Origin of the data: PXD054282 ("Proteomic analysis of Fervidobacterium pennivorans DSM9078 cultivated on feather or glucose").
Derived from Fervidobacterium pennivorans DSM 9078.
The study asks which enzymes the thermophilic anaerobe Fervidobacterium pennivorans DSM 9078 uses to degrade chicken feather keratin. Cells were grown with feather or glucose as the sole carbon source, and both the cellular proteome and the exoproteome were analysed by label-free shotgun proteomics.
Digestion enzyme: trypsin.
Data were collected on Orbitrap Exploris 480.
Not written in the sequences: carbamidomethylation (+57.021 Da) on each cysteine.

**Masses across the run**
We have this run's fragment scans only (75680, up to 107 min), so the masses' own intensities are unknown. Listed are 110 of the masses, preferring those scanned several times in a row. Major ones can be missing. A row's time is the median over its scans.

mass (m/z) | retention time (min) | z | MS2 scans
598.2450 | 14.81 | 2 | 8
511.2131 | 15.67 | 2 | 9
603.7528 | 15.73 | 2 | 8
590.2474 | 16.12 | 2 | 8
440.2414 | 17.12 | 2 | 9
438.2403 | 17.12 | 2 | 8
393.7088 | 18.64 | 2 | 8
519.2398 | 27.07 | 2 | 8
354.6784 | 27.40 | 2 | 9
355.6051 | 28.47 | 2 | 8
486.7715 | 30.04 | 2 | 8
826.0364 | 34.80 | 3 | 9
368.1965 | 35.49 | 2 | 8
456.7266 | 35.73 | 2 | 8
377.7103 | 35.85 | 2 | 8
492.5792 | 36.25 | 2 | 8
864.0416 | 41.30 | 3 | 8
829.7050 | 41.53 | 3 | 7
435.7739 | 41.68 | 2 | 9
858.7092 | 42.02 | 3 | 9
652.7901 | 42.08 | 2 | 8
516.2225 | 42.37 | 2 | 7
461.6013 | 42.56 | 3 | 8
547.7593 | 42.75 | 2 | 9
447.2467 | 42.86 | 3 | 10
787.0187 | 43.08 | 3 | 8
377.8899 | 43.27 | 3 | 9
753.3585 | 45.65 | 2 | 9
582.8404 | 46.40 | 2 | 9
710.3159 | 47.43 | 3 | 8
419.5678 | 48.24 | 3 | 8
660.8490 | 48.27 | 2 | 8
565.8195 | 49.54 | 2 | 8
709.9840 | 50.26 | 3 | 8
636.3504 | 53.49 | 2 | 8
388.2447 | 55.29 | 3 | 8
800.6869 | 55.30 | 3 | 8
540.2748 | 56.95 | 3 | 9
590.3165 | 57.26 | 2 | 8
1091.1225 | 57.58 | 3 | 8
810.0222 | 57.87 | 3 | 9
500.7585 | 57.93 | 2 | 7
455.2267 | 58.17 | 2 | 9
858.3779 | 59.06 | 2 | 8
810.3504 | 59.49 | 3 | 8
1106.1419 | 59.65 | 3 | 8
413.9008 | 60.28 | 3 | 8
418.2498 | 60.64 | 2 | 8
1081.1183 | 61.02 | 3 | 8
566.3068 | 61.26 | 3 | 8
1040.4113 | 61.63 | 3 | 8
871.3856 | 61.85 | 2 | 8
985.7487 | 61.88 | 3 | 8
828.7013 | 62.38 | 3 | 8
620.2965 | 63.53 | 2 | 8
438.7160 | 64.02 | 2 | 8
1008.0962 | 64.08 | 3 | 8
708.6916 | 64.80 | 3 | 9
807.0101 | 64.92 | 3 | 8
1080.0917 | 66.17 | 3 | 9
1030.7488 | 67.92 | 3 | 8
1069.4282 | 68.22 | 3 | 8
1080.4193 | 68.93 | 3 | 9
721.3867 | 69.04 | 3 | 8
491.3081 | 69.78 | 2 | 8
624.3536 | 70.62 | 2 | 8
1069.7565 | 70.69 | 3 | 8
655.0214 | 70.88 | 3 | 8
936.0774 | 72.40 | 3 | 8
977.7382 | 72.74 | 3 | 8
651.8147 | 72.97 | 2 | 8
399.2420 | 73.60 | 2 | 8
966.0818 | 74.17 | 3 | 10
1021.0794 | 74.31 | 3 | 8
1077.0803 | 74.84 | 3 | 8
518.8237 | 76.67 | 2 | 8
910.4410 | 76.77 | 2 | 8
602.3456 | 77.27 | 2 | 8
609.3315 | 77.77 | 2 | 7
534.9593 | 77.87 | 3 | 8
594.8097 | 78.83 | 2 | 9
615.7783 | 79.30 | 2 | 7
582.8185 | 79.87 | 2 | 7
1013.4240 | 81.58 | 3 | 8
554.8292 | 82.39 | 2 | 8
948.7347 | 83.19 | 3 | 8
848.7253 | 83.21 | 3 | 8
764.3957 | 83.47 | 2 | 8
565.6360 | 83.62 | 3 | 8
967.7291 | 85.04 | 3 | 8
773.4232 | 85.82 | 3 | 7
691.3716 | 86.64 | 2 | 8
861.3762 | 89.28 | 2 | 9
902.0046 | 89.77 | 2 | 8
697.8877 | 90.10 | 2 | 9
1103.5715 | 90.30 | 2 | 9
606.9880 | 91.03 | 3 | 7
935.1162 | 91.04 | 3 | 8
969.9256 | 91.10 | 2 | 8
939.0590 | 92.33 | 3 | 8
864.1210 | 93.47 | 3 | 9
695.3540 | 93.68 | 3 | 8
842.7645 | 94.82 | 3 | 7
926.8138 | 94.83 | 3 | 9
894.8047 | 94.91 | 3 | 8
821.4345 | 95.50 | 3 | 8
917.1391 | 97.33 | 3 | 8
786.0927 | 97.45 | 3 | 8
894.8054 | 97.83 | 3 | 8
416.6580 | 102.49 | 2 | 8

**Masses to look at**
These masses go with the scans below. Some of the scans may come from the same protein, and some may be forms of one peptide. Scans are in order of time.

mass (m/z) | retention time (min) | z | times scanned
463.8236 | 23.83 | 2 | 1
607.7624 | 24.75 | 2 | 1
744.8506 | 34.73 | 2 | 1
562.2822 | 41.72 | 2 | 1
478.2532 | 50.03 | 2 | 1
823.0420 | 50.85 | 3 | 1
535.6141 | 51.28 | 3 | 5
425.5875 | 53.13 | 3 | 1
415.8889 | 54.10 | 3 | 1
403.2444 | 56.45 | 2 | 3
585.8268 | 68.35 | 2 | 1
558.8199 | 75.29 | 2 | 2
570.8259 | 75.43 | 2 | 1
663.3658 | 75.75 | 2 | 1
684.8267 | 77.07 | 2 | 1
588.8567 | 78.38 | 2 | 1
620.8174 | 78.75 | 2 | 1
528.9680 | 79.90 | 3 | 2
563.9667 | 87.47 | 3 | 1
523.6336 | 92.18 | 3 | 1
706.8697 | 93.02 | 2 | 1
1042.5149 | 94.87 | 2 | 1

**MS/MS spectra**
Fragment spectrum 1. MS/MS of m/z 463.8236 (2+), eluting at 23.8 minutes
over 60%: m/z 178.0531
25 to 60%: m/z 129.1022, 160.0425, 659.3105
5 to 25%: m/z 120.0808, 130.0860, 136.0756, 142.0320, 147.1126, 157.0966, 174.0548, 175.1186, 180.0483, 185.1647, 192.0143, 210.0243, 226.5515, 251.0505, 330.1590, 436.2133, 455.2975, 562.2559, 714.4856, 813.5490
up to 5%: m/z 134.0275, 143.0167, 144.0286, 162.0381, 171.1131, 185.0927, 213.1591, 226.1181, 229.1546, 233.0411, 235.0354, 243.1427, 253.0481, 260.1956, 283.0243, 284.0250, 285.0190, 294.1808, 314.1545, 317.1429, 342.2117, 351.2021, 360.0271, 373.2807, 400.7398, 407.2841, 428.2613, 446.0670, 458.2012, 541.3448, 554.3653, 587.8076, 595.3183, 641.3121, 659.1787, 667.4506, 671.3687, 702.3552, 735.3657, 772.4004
Proposed peptides:
* IVNKVILK (confident, 99%)
Peaks accounted for: 129.1022 [y1-H2O], 130.0860 [y1-NH3], 147.1126 [y1], 185.1647 [a2], 213.1591 [b2], 260.1956 [y2], 373.2807 [y3], 407.2841 [y7^2], 455.2975 [b4], 554.3653 [b5], 667.4506 [b6], 714.4856 [y6], 813.5490 [y7]

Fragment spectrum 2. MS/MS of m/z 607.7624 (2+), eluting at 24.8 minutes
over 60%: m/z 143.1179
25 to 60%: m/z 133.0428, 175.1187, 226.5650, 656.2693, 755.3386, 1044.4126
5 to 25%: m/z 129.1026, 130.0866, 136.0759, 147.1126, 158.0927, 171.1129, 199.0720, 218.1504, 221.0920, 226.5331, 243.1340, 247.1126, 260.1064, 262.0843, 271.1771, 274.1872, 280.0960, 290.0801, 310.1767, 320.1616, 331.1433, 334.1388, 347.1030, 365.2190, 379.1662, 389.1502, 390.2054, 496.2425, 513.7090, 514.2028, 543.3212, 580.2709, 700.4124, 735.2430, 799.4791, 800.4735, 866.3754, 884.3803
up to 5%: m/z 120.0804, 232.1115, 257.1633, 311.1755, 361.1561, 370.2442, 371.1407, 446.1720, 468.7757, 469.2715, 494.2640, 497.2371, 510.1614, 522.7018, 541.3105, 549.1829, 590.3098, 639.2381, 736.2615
Proposed peptides:
* AVCEVCGEYK (confident, 99%)
Peaks accounted for: 129.1026 [y1-H2O], 130.0866 [y1-NH3], 133.0428 [imm(C(cam))], 136.0759 [imm(Y)], 143.1179 [a2], 147.1126 [y1], 171.1129 [b2], 232.1115 [int VC-CO], 260.1064 [int VC], 262.0843 [int CE-CO], 290.0801 [int CE], 310.1767 [y2], 331.1433 [b3], 347.1030 [int CGE], 371.1407 [int VCE-H2O], 389.1502 [int VCE], 446.1720 [int EVCG], 496.2425 [y4], 510.1614 [int CGEY], 513.7090 [y8-H2O^2], 549.1829 [int CEVC], 639.2381 [y5-NH3], 656.2693 [y5], 755.3386 [y6], 866.3754 [y7-H2O], 884.3803 [y7], 1044.4126 [y8]

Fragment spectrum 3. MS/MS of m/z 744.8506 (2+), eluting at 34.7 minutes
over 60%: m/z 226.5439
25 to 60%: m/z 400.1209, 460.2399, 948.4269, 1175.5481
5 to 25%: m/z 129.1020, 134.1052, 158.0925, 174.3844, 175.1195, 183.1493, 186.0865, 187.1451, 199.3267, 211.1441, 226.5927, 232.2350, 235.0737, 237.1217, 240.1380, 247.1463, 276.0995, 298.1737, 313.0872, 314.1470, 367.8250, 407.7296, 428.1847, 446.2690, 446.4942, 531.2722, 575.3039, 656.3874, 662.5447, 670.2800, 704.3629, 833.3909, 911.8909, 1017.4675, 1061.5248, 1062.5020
Proposed peptides:
* NAQNIDEEEGRTL (confident, 99%)
Peaks accounted for: 158.0925 [a2], 186.0865 [b2], 314.1470 [b3], 428.1847 [b4], 446.2690 [y4], 575.3039 [y5], 704.3629 [y6], 833.3909 [y7], 948.4269 [y8], 1061.5248 [y9], 1175.5481 [y10]

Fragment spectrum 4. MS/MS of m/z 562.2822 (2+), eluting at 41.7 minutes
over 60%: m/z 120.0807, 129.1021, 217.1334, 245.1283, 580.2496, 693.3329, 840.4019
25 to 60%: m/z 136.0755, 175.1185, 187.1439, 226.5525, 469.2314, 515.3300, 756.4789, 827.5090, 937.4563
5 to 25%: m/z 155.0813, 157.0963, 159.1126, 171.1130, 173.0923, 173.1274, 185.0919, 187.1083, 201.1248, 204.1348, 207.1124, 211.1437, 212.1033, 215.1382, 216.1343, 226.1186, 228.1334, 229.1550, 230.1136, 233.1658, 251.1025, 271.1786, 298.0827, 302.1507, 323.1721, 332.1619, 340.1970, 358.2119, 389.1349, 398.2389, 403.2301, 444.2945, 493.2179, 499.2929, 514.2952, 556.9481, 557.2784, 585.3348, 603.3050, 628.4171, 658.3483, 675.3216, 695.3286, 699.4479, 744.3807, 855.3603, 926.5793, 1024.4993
Proposed peptides:
* VSPFISCSAR (confident, 99%)
Peaks accounted for: 120.0807 [imm(F)], 159.1126 [a2], 175.1185 [y1], 187.1083 [b2], 332.1619 [int SPF], 358.2119 [int PFI], 469.2314 [y8^2], 493.2179 [y4], 580.2496 [y5], 675.3216 [y6-H2O], 693.3329 [y6], 840.4019 [y7], 937.4563 [y8]

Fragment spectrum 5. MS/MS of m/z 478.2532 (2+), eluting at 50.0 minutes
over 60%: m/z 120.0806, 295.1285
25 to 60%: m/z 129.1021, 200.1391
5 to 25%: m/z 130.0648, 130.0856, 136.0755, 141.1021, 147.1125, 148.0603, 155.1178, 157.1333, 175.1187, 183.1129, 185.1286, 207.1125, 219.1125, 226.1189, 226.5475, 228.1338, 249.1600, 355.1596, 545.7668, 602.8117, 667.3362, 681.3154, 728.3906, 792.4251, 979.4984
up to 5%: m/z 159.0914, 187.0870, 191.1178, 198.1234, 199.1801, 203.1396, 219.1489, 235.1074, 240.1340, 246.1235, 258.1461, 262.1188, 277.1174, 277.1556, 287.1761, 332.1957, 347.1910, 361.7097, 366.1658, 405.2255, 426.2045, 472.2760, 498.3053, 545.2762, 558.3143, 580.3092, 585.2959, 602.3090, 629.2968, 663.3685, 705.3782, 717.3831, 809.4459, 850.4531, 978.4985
Proposed peptides: no confident match

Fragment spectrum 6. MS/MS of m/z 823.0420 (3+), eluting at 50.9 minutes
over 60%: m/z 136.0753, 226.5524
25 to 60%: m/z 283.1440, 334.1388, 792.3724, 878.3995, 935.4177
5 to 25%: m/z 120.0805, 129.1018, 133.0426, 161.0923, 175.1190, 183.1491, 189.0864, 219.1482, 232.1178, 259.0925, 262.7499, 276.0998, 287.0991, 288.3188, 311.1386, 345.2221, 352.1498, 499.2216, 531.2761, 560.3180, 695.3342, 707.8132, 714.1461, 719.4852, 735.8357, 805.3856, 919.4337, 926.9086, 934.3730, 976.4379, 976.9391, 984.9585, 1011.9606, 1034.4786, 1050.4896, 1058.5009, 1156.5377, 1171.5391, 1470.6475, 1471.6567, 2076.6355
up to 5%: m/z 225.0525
Proposed peptides:
* STYFVNGDIGNQHDEETSQGLR (confident, 99%)
Peaks accounted for: 120.0805 [imm(F)], 136.0753 [imm(Y)], 161.0923 [a2], 175.1190 [y1], 189.0864 [b2], 259.0925 [int EE], 283.1440 [int YF-CO], 287.0991 [int NGD], 311.1386 [int YF], 334.1388 [b3-H2O], 345.2221 [y3], 352.1498 [b3], 499.2216 [b4], 560.3180 [y5], 735.8357 [y13^2], 792.3724 [y14^2], 878.3995 [y16^2], 919.4337 [y8], 926.9086 [y17-NH3^2], 935.4177 [y17^2], 976.4379 [y18-NH3^2], 976.9391 [y18-NH3^2 isotope], 984.9585 [y18^2], 1034.4786 [y9], 1058.5009 [y19^2], 1171.5391 [y10], 1470.6475 [y13], 1471.6567 [y13 isotope]

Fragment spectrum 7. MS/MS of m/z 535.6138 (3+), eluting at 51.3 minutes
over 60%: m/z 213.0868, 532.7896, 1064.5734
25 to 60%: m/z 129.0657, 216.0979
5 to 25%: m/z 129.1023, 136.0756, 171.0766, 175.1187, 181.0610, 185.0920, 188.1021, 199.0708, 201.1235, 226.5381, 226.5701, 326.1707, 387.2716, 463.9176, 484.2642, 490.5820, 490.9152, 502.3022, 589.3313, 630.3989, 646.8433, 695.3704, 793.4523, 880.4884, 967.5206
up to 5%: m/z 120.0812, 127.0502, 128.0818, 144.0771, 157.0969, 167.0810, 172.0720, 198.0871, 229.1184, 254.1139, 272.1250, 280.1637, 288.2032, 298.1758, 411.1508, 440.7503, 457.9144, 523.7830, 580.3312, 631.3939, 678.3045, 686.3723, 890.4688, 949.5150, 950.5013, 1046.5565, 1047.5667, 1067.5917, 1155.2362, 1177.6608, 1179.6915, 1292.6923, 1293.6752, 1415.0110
Proposed peptides: unknown

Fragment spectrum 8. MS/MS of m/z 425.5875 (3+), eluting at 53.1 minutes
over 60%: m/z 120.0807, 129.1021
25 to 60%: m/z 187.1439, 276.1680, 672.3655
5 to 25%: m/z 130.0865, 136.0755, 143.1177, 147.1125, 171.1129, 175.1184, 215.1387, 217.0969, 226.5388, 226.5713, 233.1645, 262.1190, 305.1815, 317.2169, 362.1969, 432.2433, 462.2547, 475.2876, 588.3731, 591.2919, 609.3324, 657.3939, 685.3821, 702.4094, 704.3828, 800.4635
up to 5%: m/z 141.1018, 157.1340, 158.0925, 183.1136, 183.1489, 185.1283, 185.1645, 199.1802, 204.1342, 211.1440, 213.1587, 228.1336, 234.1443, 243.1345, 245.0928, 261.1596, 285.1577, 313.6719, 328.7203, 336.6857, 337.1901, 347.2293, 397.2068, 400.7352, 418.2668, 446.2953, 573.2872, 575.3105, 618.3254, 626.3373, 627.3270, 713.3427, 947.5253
Proposed peptides:
* TLIFKPAIDTR (confident, 99%)
Peaks accounted for: 120.0807 [imm(F)], 157.1340 [int AI-CO], 158.0925 [y1-NH3], 175.1184 [y1], 185.1283 [int AI], 187.1439 [a2], 215.1387 [b2], 233.1645 [int IF-CO], 261.1596 [int IF], 276.1680 [y2], 336.6857 [y6^2], 397.2068 [int PAID], 400.7352 [y7^2], 475.2876 [b4], 575.3105 [y5], 672.3655 [y6], 800.4635 [y7], 947.5253 [y8]

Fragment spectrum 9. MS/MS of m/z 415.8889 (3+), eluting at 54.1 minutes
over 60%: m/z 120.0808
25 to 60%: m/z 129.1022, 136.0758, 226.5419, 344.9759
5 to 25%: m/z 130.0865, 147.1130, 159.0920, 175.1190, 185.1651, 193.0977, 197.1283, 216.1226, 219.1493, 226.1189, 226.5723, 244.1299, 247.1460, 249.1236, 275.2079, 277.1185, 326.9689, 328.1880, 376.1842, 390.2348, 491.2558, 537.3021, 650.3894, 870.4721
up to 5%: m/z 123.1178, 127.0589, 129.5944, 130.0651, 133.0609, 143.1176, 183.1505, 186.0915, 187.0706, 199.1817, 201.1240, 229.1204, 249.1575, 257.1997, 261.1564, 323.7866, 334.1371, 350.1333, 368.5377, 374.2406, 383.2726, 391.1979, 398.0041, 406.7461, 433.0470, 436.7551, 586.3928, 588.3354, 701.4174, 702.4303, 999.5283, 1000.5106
Proposed peptides:
* VFEGYIFDKK (confident, 99%)
Peaks accounted for: 120.0808 [imm(F)], 129.1022 [y1-H2O], 129.5944 [y2-NH3^2], 130.0865 [y1-NH3], 136.0758 [imm(Y)], 147.1130 [y1], 187.0706 [int EG], 219.1493 [a2], 244.1299 [int DK], 247.1460 [b2], 249.1236 [int FE-CO], 257.1997 [y2-H2O], 275.2079 [y2], 277.1185 [int FE], 334.1371 [int FEG], 350.1333 [int EGY], 376.1842 [b3], 390.2348 [y3], 391.1979 [int FDK], 491.2558 [y8-H2O^2], 537.3021 [y4], 650.3894 [y5], 870.4721 [y7], 999.5283 [y8]

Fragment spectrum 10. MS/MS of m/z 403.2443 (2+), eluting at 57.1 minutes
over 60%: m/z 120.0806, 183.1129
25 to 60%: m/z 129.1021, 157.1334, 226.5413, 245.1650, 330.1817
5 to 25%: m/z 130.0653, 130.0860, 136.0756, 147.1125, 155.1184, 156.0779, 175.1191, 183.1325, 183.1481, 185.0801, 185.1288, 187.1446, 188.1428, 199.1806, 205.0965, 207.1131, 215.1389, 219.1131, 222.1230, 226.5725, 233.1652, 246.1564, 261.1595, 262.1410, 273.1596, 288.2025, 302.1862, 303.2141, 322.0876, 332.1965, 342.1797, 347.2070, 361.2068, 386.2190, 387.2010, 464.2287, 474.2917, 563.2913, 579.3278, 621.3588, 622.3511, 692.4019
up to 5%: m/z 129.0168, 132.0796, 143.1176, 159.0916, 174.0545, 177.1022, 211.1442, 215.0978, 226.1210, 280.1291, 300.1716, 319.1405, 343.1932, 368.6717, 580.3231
Proposed peptides:
* IAFLVDK (probable, 95%)
Peaks accounted for: 120.0806 [imm(F)], 129.1021 [y1-H2O], 130.0860 [y1-NH3], 147.1125 [y1], 157.1334 [a2], 185.1288 [b2], 262.1410 [y2], 332.1965 [b3], 343.1932 [y3-H2O], 361.2068 [y3], 474.2917 [y4], 621.3588 [y5], 692.4019 [y6]

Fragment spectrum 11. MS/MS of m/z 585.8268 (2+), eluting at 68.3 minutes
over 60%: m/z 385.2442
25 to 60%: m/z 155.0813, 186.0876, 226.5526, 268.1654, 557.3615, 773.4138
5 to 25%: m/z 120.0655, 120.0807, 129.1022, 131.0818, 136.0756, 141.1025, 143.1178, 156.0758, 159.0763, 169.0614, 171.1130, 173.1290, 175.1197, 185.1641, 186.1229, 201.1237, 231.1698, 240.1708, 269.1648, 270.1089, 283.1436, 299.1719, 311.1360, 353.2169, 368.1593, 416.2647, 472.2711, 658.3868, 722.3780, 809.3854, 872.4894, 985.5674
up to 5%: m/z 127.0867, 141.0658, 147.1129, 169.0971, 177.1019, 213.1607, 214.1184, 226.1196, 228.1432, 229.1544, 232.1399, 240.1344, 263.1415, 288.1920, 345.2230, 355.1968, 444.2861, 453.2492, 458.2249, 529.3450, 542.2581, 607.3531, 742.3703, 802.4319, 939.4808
Proposed peptides:
* ANLVDEIGIAR (confident, 99%)
Peaks accounted for: 169.0614 [b2-NH3], 175.1197 [y1], 186.0876 [b2], 299.1719 [b3], 416.2647 [y4], 529.3450 [y5], 658.3868 [y6], 773.4138 [y7], 872.4894 [y8], 985.5674 [y9]

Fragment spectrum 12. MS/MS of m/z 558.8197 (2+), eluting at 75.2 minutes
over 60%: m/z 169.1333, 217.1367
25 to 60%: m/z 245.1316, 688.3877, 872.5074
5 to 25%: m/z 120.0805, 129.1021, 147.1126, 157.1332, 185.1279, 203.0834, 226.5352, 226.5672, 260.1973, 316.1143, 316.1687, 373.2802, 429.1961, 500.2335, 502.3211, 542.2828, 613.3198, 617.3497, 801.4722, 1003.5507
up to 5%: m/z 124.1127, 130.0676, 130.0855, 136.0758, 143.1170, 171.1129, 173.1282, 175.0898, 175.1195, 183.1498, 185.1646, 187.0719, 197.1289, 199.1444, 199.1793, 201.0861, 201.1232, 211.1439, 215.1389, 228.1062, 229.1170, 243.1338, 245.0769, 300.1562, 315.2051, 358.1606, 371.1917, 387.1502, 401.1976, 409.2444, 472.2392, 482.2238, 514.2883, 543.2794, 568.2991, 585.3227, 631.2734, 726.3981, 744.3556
Proposed peptides:
* LMALADEIIK (confident, 99%)
Peaks accounted for: 129.1021 [y1-H2O], 130.0855 [y1-NH3], 147.1126 [y1], 157.1332 [int AL-CO], 175.0898 [int MA-CO], 185.1279 [int AL], 187.0719 [int AD], 203.0834 [int MA], 215.1389 [int EI-CO], 217.1367 [a2], 243.1338 [int EI], 245.0769 [int DE], 245.1316 [b2], 260.1973 [y2], 300.1562 [int LAD], 316.1143 [int ADE], 316.1687 [b3], 358.1606 [int DEI], 371.1917 [int ALAD], 373.2802 [y3], 429.1961 [int LADE], 502.3211 [y4], 617.3497 [y5], 688.3877 [y6], 744.3556 [b7], 801.4722 [y7], 872.5074 [y8], 1003.5507 [y9]

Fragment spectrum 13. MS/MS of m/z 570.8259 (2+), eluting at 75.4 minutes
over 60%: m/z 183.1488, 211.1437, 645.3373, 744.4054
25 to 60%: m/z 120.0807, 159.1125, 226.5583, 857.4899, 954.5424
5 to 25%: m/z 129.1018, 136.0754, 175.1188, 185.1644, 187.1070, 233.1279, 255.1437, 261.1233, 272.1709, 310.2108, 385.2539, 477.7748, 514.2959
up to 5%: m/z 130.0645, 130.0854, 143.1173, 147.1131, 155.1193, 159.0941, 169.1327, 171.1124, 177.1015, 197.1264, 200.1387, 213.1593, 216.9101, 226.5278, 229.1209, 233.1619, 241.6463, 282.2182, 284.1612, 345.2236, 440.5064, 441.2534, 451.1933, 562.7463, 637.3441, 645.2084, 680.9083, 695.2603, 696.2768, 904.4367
Proposed peptides:
* SVPLVMELPR (confident, 99%)
Peaks accounted for: 159.1125 [a2], 169.1327 [int VP-CO], 175.1188 [y1], 183.1488 [int PL-CO], 185.1644 [int LV-CO], 187.1070 [b2], 197.1264 [int VP], 211.1437 [int PL], 213.1593 [int LV], 255.1437 [y2-NH3], 272.1709 [y2], 284.1612 [b3], 310.2108 [int VPL], 385.2539 [y3], 441.2534 [int PLVM], 477.7748 [y8^2], 514.2959 [y4], 645.3373 [y5], 744.4054 [y6], 857.4899 [y7], 954.5424 [y8]

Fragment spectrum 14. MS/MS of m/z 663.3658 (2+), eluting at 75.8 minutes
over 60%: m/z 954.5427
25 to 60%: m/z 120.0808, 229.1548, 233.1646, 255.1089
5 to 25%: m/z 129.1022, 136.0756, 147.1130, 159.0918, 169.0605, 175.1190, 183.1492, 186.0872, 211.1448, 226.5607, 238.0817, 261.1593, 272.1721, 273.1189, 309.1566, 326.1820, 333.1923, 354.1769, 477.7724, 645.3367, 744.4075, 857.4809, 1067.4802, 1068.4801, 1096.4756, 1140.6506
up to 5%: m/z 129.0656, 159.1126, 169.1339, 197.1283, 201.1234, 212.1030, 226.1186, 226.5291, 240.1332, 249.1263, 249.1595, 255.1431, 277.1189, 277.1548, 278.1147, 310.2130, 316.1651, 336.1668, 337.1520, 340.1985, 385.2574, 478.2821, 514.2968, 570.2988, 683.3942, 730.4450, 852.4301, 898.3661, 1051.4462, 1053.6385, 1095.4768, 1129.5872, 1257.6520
Against scan 13, the neutral mass is about 185.08 Da heavier. Shared peaks include that scan's y2, y3, y4, y5, y6, y7, y8 and y8^2.
Proposed peptides:
* GQSVPLVMELPR (confident, 99%)
Peaks accounted for: 169.0605 [b2-NH3], 169.1339 [int VP-CO], 175.1190 [y1], 183.1492 [int PL-CO], 186.0872 [b2], 197.1283 [int VP], 211.1448 [int PL], 255.1089 [b3-H2O], 255.1431 [y2-NH3], 272.1721 [y2], 273.1189 [b3], 310.2130 [int VPL], 354.1769 [b4-H2O], 385.2574 [y3], 477.7724 [y8^2], 514.2968 [y4], 570.2988 [int PLVME], 645.3367 [y5], 744.4075 [y6], 857.4809 [y7], 954.5427 [y8], 1140.6506 [y10]

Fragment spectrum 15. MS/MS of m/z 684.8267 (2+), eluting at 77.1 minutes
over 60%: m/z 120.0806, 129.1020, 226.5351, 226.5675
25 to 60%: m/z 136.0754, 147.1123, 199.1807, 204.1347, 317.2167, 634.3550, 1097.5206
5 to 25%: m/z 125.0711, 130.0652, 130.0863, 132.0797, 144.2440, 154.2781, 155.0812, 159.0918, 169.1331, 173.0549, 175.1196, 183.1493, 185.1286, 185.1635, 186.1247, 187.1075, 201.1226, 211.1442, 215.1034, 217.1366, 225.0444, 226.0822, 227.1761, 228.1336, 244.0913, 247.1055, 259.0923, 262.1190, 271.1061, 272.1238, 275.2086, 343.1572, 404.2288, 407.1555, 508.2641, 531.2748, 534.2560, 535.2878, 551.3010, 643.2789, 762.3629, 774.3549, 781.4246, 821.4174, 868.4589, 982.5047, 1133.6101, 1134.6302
Proposed peptides:
* GDVDNSFVSMLGK (confident, 99%)
Peaks accounted for: 120.0806 [imm(F)], 129.1020 [y1-H2O], 130.0863 [y1-NH3], 147.1123 [y1], 173.0549 [b2], 186.1247 [y2-H2O], 187.1075 [y2-NH3], 204.1347 [y2], 272.1238 [b3], 317.2167 [y3], 535.2878 [y5], 634.3550 [y6], 781.4246 [y7], 868.4589 [y8], 982.5047 [y9], 1097.5206 [y10]

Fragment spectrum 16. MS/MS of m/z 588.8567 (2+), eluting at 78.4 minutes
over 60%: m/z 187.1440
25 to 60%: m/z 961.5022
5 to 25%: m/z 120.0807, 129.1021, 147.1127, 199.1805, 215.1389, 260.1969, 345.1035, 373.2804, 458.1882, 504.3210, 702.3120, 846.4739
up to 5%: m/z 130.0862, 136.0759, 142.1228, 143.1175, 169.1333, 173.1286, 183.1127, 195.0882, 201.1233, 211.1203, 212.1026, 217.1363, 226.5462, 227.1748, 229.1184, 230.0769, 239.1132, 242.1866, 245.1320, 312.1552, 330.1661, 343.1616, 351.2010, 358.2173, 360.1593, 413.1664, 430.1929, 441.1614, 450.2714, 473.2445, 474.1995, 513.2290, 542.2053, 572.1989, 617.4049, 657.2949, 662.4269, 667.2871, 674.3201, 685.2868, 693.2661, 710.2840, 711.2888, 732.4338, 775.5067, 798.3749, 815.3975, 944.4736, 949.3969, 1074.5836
Proposed peptides:
* LSEAIVIVGFK isolated at M+1 (probable, 90%)
Peaks accounted for: 120.0807 [imm(F)], 129.1021 [y1-H2O], 130.0862 [y1-NH3], 147.1127 [y1], 173.1286 [a2], 183.1127 [b2-H2O], 201.1233 [b2], 312.1552 [b3-H2O], 330.1661 [b3], 351.2010 [y3], 450.2714 [y4], 662.4269 [y6], 775.5067 [y7]

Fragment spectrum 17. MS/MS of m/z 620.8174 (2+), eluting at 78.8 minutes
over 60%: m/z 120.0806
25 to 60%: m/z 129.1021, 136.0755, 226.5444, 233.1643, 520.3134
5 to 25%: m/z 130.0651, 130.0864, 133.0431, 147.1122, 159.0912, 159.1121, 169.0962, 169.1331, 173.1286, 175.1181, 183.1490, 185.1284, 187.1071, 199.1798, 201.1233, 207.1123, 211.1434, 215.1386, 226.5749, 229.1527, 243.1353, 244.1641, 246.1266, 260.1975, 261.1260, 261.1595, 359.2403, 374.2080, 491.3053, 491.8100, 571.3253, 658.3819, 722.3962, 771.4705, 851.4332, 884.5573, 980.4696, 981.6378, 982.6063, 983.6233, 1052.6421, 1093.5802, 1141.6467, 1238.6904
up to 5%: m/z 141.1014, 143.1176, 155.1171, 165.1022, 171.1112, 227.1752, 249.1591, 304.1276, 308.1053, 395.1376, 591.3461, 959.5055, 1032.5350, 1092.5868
Proposed peptides:
* FLEEMAPYLK (confident, 99%)
Peaks accounted for: 120.0806 [imm(F)], 129.1021 [y1-H2O], 130.0864 [y1-NH3], 136.0755 [imm(Y)], 147.1122 [y1], 233.1643 [a2], 260.1975 [y2], 261.1595 [b2], 374.2080 [int PYL], 520.3134 [y4], 591.3461 [y5], 722.3962 [y6], 851.4332 [y7], 980.4696 [y8], 1093.5802 [y9]

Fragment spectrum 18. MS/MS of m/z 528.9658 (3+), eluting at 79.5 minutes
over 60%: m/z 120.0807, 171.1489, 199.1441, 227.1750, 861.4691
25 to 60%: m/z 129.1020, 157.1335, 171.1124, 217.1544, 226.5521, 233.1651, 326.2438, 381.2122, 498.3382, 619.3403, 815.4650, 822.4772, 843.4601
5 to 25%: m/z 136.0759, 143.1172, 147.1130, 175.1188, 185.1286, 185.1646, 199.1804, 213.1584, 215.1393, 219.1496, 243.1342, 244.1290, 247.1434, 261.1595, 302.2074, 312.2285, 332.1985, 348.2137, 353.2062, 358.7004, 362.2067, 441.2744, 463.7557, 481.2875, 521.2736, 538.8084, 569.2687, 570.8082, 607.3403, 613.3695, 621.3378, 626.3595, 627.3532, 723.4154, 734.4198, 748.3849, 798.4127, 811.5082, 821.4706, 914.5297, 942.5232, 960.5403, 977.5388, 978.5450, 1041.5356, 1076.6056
Compared with scan 10, the neutral mass is about 779.40 Da heavier. The peaks in common include that scan's b2 and b3. Shifted by that mass: that scan's y2 to 1041.5356 (y8 here).
Proposed peptides:
* IAFLVDKLM[Oxidation]YSLR (confident, 99%)
Peaks accounted for: 120.0807 [imm(F)], 136.0759 [imm(Y)], 157.1335 [a2], 175.1188 [y1], 185.1286 [b2], 332.1985 [b3], 463.7557 [y7^2], 521.2736 [y8^2], 538.8084 [y9-CH4SO^2], 570.8082 [y9^2], 621.3378 [y5-CH4SO], 627.3532 [y10^2], 734.4198 [y6-CH4SO], 798.4127 [y6], 977.5388 [y8-CH4SO], 978.5450 [y8-CH4SO isotope], 1041.5356 [y8], 1076.6056 [y9-CH4SO]

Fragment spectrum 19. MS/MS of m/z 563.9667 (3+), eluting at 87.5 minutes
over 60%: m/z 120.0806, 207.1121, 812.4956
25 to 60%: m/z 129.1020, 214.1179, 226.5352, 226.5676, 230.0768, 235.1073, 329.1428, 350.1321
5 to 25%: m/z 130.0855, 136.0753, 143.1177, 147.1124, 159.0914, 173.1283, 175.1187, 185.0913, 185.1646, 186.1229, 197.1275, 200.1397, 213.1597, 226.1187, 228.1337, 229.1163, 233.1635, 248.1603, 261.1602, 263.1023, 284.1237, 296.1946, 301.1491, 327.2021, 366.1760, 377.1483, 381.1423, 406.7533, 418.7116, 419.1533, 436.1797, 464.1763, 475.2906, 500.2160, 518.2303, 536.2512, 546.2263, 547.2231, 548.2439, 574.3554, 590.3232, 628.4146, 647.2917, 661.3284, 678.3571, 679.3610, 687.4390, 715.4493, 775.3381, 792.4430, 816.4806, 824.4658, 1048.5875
Proposed peptides:
* EVHFFDVELVNITK (confident, 99%)
Peaks accounted for: 120.0806 [imm(F)], 129.1020 [y1-H2O], 130.0855 [y1-NH3], 147.1124 [y1], 229.1163 [b2], 248.1603 [y2], 327.2021 [int LVN], 366.1760 [b3], 475.2906 [y4], 574.3554 [y5], 687.4390 [y6], 775.3381 [b6], 816.4806 [y7]

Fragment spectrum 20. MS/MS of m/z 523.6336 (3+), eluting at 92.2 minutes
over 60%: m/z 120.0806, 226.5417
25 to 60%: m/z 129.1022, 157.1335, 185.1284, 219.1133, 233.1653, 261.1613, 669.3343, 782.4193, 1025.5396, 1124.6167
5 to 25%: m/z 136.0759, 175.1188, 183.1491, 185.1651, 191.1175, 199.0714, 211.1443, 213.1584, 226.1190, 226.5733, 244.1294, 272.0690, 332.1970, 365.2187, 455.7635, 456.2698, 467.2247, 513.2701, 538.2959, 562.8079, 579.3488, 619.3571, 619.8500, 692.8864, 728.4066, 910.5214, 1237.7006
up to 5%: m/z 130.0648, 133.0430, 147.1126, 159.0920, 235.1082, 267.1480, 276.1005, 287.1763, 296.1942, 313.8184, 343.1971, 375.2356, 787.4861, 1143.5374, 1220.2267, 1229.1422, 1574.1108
Compared with scan 18, this peptide measures about 16.00 Da lighter. Recurring here: that scan's b2, b3 and y1. Shifted by that mass, divided by the ion's charge: scan 18's y6 to 782.4193, y7^2 to 455.7635, y8 to 1025.5396, y8^2 to 513.2701, y9^2 to 562.8079.
Proposed peptides:
* IAFLVDKLMYSLR (confident, 99%)
Peaks accounted for: 120.0806 [imm(F)], 136.0759 [imm(Y)], 157.1335 [a2], 175.1188 [y1], 185.1284 [b2], 185.1651 [int LV-CO], 191.1175 [int AF-CO], 213.1584 [int LV], 219.1133 [int AF], 233.1653 [int FL-CO], 244.1294 [int DK], 261.1613 [int FL], 332.1970 [b3], 343.1971 [int VDK], 375.2356 [y3], 455.7635 [y7^2], 513.2701 [y8^2], 538.2959 [y4], 562.8079 [y9^2], 619.3571 [y10^2], 669.3343 [y5], 692.8864 [y11^2], 728.4066 [y12^2], 782.4193 [y6], 787.4861 [b7], 910.5214 [y7], 1025.5396 [y8], 1124.6167 [y9], 1237.7006 [y10]

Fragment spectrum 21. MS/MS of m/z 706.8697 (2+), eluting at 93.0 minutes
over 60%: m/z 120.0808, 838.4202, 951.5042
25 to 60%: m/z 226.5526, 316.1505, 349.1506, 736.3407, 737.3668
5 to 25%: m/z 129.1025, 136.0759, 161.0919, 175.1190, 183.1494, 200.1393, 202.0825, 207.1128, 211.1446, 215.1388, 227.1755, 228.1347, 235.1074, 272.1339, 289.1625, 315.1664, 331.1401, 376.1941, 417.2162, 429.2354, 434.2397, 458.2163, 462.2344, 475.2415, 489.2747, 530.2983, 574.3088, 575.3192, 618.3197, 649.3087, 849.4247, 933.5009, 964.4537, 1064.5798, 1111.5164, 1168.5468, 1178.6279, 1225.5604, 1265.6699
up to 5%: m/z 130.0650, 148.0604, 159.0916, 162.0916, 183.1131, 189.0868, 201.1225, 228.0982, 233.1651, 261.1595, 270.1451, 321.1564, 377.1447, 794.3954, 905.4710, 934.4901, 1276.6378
Proposed peptides:
* FSNILTYVWNR (confident, 99%)
Peaks accounted for: 120.0808 [imm(F)], 136.0759 [imm(Y)], 159.0916 [imm(W)], 175.1190 [y1], 200.1393 [int NI-CO], 202.0825 [int SN], 207.1128 [a2], 215.1388 [int LT], 227.1755 [int IL], 228.1347 [int NI], 235.1074 [b2], 272.1339 [y2-NH3], 289.1625 [y2], 315.1664 [int SNI], 321.1564 [a3], 331.1401 [b3-H2O], 349.1506 [b3], 434.2397 [a4], 458.2163 [y3-NH3], 462.2344 [b4], 475.2415 [y3], 574.3088 [y4], 575.3192 [b5], 737.3668 [y5], 838.4202 [y6], 933.5009 [y7-H2O], 951.5042 [y7], 1064.5798 [y8], 1178.6279 [y9], 1265.6699 [y10]

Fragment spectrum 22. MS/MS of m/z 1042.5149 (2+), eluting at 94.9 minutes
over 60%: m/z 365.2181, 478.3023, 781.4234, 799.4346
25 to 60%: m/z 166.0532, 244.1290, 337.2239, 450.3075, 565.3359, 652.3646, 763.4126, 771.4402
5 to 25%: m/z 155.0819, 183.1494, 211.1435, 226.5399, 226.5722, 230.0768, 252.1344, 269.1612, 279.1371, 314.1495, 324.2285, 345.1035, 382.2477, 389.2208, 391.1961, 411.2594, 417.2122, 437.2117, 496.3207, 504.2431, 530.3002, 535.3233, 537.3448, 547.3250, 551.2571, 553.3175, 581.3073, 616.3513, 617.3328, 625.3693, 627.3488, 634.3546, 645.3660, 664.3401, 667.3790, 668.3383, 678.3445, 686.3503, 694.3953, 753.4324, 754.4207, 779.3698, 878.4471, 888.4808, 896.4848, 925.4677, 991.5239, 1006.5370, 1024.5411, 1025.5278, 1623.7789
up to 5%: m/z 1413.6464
Proposed peptides: not identified

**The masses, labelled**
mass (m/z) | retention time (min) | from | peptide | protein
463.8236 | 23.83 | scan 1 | IVNKVILK | Ferrous iron transport protein B (H9UBL6)
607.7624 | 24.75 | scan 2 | AVCEVCGEYK | tdk
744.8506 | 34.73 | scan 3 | NAQNIDEEEGRTL | tdk
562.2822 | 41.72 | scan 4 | VSPFISCSAR | Ferrous iron transport protein B (H9UBL6)
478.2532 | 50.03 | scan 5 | unassigned | -
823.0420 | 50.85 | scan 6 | STYFVNGDIGNQHDEETSQGLR | Uncharacterized protein (H9UE33)
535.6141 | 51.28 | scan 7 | unassigned | -
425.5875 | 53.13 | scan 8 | TLIFKPAIDTR | tdk
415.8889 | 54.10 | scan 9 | VFEGYIFDKK | Uncharacterized protein (H9UA57)
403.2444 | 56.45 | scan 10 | IAFLVDK | Ferrous iron transport protein B (H9UBL6)
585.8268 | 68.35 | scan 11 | ANLVDEIGIAR | Uncharacterized protein (H9UE33)
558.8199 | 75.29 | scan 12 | LMALADEIIK | tdk
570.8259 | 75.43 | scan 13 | SVPLVMELPR | Ferrous iron transport protein B (H9UBL6)
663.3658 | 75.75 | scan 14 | GQSVPLVMELPR | Ferrous iron transport protein B (H9UBL6)
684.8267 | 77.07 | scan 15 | GDVDNSFVSMLGK | Ferrous iron transport protein B (H9UBL6)
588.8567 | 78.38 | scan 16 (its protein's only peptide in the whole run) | LSEAIVIVGFK isolated at M+1 | Domain HDIG-containing protein (H9UA10) (rests on one peptide)
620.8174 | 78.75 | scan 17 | FLEEMAPYLK | Uncharacterized protein (H9UA57)
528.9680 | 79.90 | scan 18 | IAFLVDKLM[Oxidation]YSLR | Ferrous iron transport protein B (H9UBL6)
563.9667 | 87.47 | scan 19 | EVHFFDVELVNITK | tdk
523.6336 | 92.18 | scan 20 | IAFLVDKLMYSLR | Ferrous iron transport protein B (H9UBL6)
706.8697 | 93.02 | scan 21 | FSNILTYVWNR | Ferrous iron transport protein B (H9UBL6)
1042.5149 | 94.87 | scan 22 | unassigned | -

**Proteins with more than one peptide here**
- Scans 1, 4, 10, 13, 14, 15, 18, 20 and 21: 8 peptides of Ferrous iron transport protein B (Ferpe_0793, H9UBL6). These scans cover residues 355-367, 405-414, 451-470, 476-486 and 515-527 of its 633 residues.
- Scans 2, 3, 8, 12 and 19: 5 peptides of Thymidine kinase (tdk, H9UC68). These scans cover residues 36-46, 89-102, 131-140, 143-152 and 188-200 of its 200 residues.
- Scans 6 and 11: 2 peptides of Uncharacterized protein (Ferpe_1720, H9UE33). These scans cover residues 146-156 and 163-184 of its 441 residues.
- Scans 9 and 17: 2 peptides of Uncharacterized protein (Ferpe_0254, H9UA57). These scans cover residues 64-73 and 102-111 of its 127 residues.